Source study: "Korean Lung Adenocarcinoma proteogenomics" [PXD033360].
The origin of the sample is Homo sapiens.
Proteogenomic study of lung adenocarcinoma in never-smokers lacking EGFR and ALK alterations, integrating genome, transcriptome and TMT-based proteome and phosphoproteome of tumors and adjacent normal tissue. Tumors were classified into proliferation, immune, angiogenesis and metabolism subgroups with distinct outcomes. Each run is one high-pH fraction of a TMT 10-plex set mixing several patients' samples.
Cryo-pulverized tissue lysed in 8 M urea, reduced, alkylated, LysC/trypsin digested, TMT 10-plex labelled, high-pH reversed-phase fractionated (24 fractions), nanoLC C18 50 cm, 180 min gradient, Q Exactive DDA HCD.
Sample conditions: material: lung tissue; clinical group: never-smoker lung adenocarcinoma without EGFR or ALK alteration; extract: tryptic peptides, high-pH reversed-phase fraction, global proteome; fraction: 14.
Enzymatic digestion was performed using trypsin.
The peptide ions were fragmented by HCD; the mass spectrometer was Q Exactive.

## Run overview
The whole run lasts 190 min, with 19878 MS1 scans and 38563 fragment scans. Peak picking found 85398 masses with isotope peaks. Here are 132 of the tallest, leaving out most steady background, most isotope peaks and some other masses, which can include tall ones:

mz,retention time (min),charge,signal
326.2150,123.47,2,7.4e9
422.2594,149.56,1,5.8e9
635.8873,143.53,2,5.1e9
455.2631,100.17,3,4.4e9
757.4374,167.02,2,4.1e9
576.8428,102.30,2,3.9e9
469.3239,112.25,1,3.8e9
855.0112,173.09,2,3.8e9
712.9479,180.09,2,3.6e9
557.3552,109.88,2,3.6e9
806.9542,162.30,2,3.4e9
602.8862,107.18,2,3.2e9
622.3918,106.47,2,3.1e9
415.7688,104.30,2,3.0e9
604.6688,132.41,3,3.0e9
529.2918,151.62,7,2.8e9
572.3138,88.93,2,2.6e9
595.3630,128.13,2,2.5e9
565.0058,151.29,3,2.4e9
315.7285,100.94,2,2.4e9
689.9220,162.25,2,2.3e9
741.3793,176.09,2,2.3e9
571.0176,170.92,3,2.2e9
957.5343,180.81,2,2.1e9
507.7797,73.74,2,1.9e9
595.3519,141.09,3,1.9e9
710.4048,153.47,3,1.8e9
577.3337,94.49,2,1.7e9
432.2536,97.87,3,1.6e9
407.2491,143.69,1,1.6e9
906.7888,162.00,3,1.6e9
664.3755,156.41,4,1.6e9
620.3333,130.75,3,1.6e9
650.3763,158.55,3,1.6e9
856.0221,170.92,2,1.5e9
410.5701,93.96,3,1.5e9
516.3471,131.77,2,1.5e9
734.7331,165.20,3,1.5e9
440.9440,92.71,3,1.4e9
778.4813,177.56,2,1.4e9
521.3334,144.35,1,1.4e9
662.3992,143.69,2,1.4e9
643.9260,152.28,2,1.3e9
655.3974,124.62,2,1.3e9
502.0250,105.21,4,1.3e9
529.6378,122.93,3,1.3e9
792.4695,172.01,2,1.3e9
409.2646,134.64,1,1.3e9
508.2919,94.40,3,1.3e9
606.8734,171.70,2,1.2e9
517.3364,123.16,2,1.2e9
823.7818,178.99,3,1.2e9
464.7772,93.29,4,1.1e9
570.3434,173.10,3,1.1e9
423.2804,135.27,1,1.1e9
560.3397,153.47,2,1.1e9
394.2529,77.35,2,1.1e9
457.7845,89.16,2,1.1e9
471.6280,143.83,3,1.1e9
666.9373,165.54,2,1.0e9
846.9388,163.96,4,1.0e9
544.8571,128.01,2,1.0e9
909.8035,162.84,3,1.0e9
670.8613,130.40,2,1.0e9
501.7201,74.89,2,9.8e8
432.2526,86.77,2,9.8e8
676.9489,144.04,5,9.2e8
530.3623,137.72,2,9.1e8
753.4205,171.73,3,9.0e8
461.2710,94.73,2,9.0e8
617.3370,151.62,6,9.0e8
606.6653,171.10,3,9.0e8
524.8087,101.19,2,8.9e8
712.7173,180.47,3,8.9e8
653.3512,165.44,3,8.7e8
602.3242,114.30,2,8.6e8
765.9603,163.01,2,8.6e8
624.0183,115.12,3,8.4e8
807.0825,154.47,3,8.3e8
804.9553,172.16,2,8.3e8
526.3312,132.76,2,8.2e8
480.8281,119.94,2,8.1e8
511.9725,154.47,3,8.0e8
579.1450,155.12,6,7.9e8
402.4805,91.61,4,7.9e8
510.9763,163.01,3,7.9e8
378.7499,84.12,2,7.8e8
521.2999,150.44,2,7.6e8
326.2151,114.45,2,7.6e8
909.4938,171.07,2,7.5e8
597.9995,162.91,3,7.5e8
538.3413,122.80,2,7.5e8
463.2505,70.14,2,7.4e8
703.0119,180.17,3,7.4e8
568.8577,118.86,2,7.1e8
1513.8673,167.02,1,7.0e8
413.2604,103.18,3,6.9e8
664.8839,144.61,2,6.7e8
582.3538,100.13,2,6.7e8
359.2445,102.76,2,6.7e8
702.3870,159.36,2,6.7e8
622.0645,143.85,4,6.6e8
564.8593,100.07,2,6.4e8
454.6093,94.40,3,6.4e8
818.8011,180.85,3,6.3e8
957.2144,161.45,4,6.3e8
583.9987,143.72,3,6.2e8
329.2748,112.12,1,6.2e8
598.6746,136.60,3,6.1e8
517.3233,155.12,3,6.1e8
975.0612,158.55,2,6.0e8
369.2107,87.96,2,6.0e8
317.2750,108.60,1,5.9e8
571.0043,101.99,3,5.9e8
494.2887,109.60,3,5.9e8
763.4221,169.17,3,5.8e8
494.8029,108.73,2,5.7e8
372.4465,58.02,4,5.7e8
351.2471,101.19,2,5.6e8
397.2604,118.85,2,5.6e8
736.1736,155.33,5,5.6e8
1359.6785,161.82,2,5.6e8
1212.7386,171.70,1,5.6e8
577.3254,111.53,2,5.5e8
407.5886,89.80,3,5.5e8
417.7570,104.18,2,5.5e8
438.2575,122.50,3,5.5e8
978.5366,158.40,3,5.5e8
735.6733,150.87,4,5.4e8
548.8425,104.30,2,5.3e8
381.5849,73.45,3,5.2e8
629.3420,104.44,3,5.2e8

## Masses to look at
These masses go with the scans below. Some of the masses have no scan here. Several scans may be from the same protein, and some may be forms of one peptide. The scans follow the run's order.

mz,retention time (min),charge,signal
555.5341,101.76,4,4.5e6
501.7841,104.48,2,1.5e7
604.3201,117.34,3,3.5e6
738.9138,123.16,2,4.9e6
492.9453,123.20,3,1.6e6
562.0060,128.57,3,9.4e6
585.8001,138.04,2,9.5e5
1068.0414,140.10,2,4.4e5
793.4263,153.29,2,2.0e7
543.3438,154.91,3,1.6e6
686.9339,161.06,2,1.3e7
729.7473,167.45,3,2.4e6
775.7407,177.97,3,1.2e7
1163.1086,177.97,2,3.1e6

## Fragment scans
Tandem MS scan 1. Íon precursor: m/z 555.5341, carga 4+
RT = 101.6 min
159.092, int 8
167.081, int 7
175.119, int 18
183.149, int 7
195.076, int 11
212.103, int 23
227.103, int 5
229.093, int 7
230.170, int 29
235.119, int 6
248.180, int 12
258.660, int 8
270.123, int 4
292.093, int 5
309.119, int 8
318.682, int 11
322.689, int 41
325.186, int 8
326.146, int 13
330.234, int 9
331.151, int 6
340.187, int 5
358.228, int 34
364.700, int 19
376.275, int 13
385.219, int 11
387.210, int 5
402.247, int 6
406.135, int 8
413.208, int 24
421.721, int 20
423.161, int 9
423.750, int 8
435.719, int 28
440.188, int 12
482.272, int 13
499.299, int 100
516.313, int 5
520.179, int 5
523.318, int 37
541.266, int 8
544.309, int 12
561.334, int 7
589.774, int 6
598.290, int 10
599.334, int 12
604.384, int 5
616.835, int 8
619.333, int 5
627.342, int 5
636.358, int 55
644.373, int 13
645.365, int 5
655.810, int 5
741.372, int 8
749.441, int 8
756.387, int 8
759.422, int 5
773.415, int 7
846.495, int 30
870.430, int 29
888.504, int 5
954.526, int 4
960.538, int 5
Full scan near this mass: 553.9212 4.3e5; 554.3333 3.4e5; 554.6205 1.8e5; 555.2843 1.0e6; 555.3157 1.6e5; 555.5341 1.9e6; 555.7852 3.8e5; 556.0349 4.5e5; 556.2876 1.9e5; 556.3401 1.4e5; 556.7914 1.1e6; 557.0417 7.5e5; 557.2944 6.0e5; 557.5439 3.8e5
First choice: [+229.1629]-QWM[+15.9949]ENPNNNPIHPNLR (confidence 90%)
Protein: Aminopeptidase N (ANPEP, P15144)
Peak identities:
159.09 W immonium
175.12 y1
230.17 intact tag
318.68 y5(2+)
325.19 internal NPI
326.15 internal NPN
330.23 a1
358.23 b1
385.22 y3-17
402.25 y3
423.75 y7(2+)
440.19 internal NPNN
482.27 y4-17
499.30 y4
516.31 a2
544.31 b2
619.33 y5-17
627.34 b3-64
636.36 y5
749.44 y6
756.39 b4-64
846.50 y7
870.43 b5-64
960.54 y8

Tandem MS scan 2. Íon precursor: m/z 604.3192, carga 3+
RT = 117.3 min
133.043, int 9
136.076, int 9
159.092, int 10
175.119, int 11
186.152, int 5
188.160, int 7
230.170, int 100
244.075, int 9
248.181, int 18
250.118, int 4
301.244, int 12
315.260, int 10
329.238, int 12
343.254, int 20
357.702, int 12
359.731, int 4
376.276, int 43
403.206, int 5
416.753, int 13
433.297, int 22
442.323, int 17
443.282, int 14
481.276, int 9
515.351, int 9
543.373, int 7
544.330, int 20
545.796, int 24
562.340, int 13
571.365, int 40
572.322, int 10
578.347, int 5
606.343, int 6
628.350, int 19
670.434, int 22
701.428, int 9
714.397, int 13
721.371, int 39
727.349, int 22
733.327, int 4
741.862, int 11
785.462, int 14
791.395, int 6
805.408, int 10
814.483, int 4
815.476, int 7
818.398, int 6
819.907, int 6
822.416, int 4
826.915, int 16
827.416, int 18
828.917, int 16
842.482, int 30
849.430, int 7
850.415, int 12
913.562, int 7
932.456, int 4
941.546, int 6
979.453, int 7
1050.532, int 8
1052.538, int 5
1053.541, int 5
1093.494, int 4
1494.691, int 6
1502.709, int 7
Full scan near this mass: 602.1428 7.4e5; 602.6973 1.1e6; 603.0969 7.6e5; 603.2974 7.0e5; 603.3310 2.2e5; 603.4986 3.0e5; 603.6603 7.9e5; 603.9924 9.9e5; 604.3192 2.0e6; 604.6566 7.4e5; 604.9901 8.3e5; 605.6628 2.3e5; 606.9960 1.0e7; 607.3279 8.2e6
First choice: [+229.1629]-VNYDEENWRK[+229.1629] (confidence 99%)
Protein: Aminopeptidase N (ANPEP, P15144)
Peak identities:
136.08 Y immonium
159.09 W immonium
230.17 intact tag
301.24 a1
329.24 b1
359.73 y3(2+)
376.28 y1
416.75 y4(2+)
443.28 b2
481.28 y5(2+)
515.35 y2-17
545.80 y6(2+)
578.35 a3
606.34 b3
701.43 y3-17
721.37 b4
741.86 y9(2+)
814.48 y4-18
815.48 y4-17
822.42 a5
850.42 b5
979.45 b6
1093.49 b7

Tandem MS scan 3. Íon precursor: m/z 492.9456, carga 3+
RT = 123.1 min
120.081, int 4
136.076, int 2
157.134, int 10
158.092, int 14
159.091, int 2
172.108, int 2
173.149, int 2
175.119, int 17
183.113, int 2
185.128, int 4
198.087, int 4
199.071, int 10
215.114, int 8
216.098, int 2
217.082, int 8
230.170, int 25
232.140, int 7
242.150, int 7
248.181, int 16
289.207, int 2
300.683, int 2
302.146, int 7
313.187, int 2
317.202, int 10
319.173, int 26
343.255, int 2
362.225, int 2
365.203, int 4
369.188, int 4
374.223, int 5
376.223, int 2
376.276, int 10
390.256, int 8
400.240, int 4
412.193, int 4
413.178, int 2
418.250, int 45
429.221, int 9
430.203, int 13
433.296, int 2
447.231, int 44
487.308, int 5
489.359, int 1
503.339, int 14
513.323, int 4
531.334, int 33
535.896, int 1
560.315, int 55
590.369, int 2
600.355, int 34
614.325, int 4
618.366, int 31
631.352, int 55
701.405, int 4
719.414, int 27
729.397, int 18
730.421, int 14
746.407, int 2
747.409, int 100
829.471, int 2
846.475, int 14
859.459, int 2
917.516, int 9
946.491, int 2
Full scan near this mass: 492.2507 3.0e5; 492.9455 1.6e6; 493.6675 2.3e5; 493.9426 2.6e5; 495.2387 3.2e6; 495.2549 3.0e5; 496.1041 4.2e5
First choice: [+229.1629]-STISEVALQSGR (confidence 99%)
Protein: Heme A synthase COX15 (COX15, Q7KZN9)
Peak identities:
157.13 internal AL-28
158.09 y1-17
175.12 y1
185.13 internal AL
198.09 internal QS-18
199.07 internal SE-18
215.11 y2-17
216.10 internal QS
217.08 internal SE
230.17 intact tag
232.14 y2
242.15 internal LQ
289.21 a1
302.15 y3-17
313.19 internal ALQ
317.20 b1
319.17 y3
390.26 a2
400.24 b2-18
418.25 b2
429.22 y4-18
430.20 y4-17
447.23 y4
503.34 a3
513.32 b3-18
531.33 b3
560.32 y5
590.37 a4
600.36 b4-18
614.33 y6-17
618.37 b4
631.35 y6
719.41 a5
729.40 b5-18
730.42 y7
747.41 b5
846.48 b6
859.46 y8
917.52 b7
946.49 y9

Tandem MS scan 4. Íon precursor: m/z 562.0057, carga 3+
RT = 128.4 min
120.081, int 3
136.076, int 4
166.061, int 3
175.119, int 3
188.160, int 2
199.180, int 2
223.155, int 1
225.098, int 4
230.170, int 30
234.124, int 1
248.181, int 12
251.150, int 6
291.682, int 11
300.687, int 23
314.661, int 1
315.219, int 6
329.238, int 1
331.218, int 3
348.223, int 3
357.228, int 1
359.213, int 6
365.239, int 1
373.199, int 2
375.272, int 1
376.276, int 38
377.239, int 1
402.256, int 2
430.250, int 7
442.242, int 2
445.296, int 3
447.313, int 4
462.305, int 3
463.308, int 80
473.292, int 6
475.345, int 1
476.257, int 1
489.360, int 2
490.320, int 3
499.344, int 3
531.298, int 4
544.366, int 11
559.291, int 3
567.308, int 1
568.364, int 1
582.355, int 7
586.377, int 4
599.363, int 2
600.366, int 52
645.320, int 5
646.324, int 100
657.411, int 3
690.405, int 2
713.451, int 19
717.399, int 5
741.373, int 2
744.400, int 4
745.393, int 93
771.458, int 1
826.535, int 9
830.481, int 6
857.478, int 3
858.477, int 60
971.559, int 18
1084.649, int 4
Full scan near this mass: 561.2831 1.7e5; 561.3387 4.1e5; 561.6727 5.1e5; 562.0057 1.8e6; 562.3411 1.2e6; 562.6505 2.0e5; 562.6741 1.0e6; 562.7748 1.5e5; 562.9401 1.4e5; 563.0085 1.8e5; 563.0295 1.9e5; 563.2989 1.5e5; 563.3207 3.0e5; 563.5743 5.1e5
First choice: [+229.1629]-EATDVIIIHSK[+229.1629] (confidence 99%)
Protein: Aminopeptidase N (ANPEP, P15144)
Peak identities:
223.16 y2-18(2+)
225.10 internal HS
230.17 intact tag
251.15 internal IH
291.68 y3-18(2+)
300.69 y3(2+)
331.22 a1
348.22 y4-18(2+)
357.23 y4(2+)
359.21 b1
376.28 y1
402.26 a2
430.25 b2
445.30 y2-18
463.31 y2
531.30 b3
582.36 y3-18
600.37 y3
646.32 b4
713.45 y4
717.40 a5
745.39 b5
826.54 y5
830.48 a6
858.48 b6
971.56 b7
1084.65 b8

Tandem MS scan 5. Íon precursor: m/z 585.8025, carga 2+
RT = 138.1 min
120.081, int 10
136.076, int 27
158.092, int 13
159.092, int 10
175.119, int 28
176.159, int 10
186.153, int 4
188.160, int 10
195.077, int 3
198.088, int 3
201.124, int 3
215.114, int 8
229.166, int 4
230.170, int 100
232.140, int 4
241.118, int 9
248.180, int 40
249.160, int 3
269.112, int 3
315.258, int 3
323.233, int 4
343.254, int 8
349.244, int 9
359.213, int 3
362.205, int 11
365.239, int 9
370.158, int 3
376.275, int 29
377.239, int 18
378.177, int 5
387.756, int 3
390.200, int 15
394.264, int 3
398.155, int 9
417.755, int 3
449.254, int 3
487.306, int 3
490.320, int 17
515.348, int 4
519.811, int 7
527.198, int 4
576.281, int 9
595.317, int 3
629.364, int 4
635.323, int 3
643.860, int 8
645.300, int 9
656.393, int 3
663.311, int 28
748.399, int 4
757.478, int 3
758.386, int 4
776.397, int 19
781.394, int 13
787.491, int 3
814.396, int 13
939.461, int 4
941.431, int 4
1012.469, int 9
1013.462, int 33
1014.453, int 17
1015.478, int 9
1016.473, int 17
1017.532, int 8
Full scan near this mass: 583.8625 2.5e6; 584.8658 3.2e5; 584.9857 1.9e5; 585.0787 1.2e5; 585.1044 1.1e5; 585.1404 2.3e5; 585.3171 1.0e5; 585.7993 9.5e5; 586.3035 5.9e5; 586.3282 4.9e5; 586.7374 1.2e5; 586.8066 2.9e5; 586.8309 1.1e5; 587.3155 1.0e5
First choice: [+229.1629]-C[+57.0215]WSLYGR (confidence 99%)
Protein: Autophagy-related protein 9A (ATG9A, Q7Z3C6)
Peak identities:
136.08 Y immonium
158.09 y1-17
159.09 W immonium
175.12 y1
215.11 y2-17
230.17 intact tag
232.14 y2
362.21 a1
378.18 y3-17
390.20 b1
576.28 b2
595.32 y5
635.32 a3
645.30 b3-18
663.31 b3
748.40 a4
758.39 b4-18
776.40 b4
781.39 y6
939.46 b5

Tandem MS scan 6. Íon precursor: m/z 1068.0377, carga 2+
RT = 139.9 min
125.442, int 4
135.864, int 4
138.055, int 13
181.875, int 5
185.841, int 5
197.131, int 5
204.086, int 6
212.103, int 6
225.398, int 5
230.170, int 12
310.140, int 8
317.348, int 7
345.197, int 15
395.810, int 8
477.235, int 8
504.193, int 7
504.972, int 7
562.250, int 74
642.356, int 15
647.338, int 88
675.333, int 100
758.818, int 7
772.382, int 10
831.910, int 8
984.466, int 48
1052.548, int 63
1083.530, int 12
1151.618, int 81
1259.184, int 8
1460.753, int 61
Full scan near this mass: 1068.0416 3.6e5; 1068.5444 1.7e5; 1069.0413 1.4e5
First choice: [+229.1629]-DC[+57.0215]GLPPDVPNAQPALEGR (confidence 90%)
Protein: Complement decay-accelerating factor (CD55, P08174)
Peak identities:
197.13 internal VP
212.10 internal PN
230.17 intact tag
310.14 internal PPD
345.20 b1
477.24 a2
562.25 b3
642.36 y6
647.34 a4
675.33 b4
772.38 b5
984.47 b7
1052.55 y10
1083.53 b8
1151.62 y11
1460.75 y14

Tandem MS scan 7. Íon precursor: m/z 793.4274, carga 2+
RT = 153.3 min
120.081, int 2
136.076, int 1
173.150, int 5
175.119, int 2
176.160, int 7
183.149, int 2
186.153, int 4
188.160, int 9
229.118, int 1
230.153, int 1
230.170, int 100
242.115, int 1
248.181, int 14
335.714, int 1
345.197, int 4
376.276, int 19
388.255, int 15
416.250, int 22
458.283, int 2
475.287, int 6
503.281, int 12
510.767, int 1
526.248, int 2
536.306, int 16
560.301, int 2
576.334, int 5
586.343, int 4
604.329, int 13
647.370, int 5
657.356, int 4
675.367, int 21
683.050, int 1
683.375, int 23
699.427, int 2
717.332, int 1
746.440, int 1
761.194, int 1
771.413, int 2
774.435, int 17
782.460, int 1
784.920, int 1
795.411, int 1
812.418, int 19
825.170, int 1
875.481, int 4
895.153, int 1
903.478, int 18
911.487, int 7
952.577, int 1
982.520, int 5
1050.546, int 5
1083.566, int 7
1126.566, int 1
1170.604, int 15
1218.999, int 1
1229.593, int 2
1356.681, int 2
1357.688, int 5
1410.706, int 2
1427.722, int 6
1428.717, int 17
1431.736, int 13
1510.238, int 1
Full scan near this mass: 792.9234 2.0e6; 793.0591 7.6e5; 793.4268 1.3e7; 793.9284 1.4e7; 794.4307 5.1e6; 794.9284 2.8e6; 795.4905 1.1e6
First choice: [+229.1629]-WSTAVEFC[+57.0215]K[+229.1629] (confidence 99%)
Protein: Complement decay-accelerating factor (CD55, P08174)
Peak identities:
120.08 F immonium
229.12 internal VE
230.17 intact tag
376.28 y1
388.26 a1
416.25 b1
475.29 a2
503.28 b2
536.31 y2
576.33 a3
604.33 b3
647.37 a4
657.36 b4-18
675.37 b4
683.38 y3
746.44 a5
774.44 b5
784.92 p-17(2+)
812.42 y4
875.48 a6
903.48 b6
911.49 y5
982.52 y6
1050.55 b7
1083.57 y7
1170.60 y8

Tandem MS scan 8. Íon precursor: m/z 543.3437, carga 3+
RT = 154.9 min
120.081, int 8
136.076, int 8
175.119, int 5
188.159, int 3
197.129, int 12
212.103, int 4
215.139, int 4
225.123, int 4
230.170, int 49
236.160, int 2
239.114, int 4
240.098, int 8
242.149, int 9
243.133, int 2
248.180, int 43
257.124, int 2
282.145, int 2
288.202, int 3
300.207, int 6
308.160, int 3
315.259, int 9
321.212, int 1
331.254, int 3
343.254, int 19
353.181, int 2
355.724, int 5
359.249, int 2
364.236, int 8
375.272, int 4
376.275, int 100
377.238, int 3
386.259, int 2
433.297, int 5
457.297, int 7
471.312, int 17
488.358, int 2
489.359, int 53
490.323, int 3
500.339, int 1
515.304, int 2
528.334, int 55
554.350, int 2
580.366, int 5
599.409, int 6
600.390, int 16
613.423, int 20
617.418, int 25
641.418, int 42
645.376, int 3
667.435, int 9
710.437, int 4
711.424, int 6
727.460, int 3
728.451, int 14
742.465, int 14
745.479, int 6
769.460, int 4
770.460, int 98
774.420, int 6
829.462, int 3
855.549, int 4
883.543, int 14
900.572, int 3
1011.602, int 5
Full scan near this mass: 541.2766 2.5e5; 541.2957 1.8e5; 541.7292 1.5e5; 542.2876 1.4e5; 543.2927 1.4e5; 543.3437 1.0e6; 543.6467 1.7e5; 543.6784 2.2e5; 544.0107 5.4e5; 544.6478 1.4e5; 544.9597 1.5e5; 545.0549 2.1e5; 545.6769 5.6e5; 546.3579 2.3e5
First choice: [+229.1629]-IQGLELQQIK[+229.1629] (confidence 99%)
Protein: PX domain-containing protein kinase-like protein (PXK, Q7Z7A4)
Peak identities:
215.14 internal LE-28
225.12 internal LE-18
230.17 intact tag
242.15 internal LQ
243.13 internal LE
257.12 internal QQ
315.26 a1
343.25 b1
359.25 y1-17
376.28 y1
471.31 b2
489.36 y2
500.34 a3
528.33 b3
599.41 y3-18
600.39 y3-17
613.42 a4
617.42 y3
641.42 b4
728.45 y4-17
742.47 a5
745.48 y4
770.46 b5
855.55 a6
883.54 b6
1011.60 b7

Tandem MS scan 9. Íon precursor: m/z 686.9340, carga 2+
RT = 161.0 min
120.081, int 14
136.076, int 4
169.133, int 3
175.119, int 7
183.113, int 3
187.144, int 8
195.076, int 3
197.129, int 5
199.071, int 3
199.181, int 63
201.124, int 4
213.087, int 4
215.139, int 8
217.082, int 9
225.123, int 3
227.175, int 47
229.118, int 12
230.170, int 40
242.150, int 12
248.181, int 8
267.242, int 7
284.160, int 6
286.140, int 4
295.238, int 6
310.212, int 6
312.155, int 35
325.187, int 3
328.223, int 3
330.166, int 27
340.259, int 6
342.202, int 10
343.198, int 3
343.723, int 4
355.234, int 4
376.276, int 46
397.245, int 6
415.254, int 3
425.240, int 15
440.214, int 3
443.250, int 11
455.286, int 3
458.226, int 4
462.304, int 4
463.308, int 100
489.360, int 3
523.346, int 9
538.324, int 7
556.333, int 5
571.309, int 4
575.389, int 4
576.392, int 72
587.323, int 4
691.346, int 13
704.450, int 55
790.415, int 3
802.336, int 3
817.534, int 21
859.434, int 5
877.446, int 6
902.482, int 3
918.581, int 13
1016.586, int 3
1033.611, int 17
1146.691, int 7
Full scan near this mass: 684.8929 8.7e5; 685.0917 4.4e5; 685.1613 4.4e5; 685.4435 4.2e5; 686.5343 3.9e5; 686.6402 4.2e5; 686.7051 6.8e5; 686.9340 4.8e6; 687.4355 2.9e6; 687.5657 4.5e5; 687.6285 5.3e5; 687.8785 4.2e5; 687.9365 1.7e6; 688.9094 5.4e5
First choice: LLLDTLQLSK[+229.1629] (confidence 99%)
Protein: Phosphatidylinositol 3,4,5-trisphosphate 5-phosphatase 2 (INPPL1, O15357)
Peak identities:
183.11 internal LS-18
187.14 internal TL-28
197.13 internal TL-18
199.07 internal DT-18
199.18 a2
201.12 internal LS
215.14 internal TL
217.08 internal DT
227.18 b2
229.12 internal LD
230.17 intact tag
242.15 internal LQ
312.16 internal LDT-18
325.19 internal TLQ-18
330.17 internal LDT
340.26 b3
342.20 internal LLD
343.20 internal TLQ
355.23 internal LQL
376.28 y1
443.25 internal LLDT
455.29 b4
458.23 internal DTLQ
463.31 y2
538.32 b5-18
556.33 b5
576.39 y3
704.45 y4
817.53 y5
918.58 y6
1016.59 y7-17
1033.61 y7
1146.69 y8

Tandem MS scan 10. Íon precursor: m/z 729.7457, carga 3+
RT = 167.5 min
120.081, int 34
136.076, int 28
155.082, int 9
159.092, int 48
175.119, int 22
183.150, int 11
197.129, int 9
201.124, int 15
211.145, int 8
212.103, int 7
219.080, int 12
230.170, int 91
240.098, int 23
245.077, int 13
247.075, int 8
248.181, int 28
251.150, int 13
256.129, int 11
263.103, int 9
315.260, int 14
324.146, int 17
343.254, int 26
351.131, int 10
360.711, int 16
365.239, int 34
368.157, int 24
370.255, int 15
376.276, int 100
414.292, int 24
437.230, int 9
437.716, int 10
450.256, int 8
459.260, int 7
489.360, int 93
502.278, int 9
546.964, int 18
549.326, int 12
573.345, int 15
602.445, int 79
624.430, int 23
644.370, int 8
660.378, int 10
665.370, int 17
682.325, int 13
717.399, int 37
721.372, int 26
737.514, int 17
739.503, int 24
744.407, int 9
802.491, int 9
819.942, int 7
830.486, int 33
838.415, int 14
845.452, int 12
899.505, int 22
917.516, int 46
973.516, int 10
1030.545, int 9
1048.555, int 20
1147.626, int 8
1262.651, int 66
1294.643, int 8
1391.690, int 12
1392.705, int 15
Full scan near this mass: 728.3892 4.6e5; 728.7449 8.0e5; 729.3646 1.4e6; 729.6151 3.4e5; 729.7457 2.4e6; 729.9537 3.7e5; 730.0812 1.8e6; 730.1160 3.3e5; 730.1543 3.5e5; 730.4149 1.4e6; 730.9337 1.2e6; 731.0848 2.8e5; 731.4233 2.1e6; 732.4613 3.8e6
First choice: [+229.1629]-LTESGLSMVDWHLIK[+229.1629] (confidence 99%)
Protein: Heme A synthase COX15 (COX15, Q7KZN9)
Peak identities:
159.09 W immonium
201.12 internal LS
219.08 internal SM
230.17 intact tag
251.15 internal HL
315.26 a1
324.15 internal WH
343.25 b1
370.26 y4(2+)
376.28 y1
437.23 internal WHL
489.36 y2
573.35 b3
602.45 y3
660.38 b4
717.40 b5
739.50 y4
802.49 a6
830.49 b6
899.51 b7-18
917.52 b7
1030.55 b8-18
1048.56 b8
1147.63 b9
1262.65 b10

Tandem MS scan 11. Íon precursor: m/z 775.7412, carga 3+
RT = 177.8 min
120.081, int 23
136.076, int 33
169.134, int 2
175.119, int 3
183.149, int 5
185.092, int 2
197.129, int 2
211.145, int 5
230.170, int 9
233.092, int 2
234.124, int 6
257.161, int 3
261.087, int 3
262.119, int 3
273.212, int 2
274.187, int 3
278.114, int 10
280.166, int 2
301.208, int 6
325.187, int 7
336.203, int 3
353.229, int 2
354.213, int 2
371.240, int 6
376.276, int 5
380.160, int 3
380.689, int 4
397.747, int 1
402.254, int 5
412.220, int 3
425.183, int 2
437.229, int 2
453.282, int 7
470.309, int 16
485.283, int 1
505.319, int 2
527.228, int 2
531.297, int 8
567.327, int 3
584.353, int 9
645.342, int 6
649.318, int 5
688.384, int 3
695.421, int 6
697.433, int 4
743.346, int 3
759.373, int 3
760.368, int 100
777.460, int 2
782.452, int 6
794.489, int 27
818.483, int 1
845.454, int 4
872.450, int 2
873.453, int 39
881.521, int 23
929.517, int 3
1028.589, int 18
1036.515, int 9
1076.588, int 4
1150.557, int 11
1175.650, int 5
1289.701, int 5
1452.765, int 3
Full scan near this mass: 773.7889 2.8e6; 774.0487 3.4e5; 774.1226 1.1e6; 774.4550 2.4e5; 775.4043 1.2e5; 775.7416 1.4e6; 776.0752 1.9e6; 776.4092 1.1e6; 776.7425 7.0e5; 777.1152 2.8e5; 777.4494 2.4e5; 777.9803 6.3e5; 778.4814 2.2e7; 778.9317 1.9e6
First choice: [+229.1629]-ATENDIYNFFSPLNPVRV (confidence 95%)
Protein: Heterogeneous nuclear ribonucleoprotein F (HNRNPF, P52597) (or a close relative)
Peak identities:
120.08 F immonium
136.08 Y immonium
169.13 internal PV-28
183.15 internal PL-28
185.09 internal SP
197.13 internal PV
211.15 internal PL
230.17 intact tag
234.12 internal NF-28
257.16 y2-17
262.12 internal NF
273.21 a1
274.19 y2
278.11 internal YN
301.21 b1
325.19 internal PLN
353.23 internal PVR
397.75 y7(2+)
402.25 b2
412.22 internal SPLN
425.18 internal YNF
453.28 y4-17
470.31 y4
531.30 b3
567.33 y5-17
584.35 y5
645.34 b4
697.43 y6
743.35 b5-17
760.37 b5
777.46 y7-17
794.49 y7
845.45 a6
873.45 b6
881.52 y8
1028.59 y9
1036.52 b7
1150.56 b8
1175.65 y10
1289.70 y11
1452.77 y12

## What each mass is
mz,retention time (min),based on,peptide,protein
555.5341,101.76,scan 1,[+229.1629]-QWM[+15.9949]ENPNNNPIHPNLR,ANPEP
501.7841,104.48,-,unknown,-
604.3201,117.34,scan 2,[+229.1629]-VNYDEENWRK[+229.1629],ANPEP
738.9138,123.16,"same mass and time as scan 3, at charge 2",[+229.1629]-STISEVALQSGR,COX15
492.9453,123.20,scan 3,[+229.1629]-STISEVALQSGR,COX15
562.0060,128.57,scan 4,[+229.1629]-EATDVIIIHSK[+229.1629],ANPEP
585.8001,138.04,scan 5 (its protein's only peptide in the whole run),[+229.1629]-C[+57.0215]WSLYGR,ATG9A (rests on one peptide)
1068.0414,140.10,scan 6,[+229.1629]-DC[+57.0215]GLPPDVPNAQPALEGR,CD55
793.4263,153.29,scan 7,[+229.1629]-WSTAVEFC[+57.0215]K[+229.1629],CD55
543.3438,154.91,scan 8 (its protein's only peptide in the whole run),[+229.1629]-IQGLELQQIK[+229.1629],PXK (rests on one peptide)
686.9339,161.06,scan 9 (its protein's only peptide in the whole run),LLLDTLQLSK[+229.1629],INPPL1 (rests on one peptide)
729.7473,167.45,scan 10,[+229.1629]-LTESGLSMVDWHLIK[+229.1629],COX15
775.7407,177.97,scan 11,[+229.1629]-ATENDIYNFFSPLNPVRV,HNRNPF (or a close relative)
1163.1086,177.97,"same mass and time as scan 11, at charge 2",[+229.1629]-ATENDIYNFFSPLNPVRV,HNRNPF (or a close relative)

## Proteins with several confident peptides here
- Scans 1, 2 and 4: 3 peptides of Aminopeptidase N (ANPEP, P15144). These scans cover residues 115-125, 632-641 and 778-793 of its 967 residues.
- Scans 3 and 10: 2 peptides of Heme A synthase COX15 (COX15, Q7KZN9). These scans cover residues 44-55 and 92-106 of its 410 residues.
- Scans 6 and 7: 2 peptides of Complement decay-accelerating factor (CD55, P08174). These scans cover residues 35-52 and 151-159 of its 381 residues.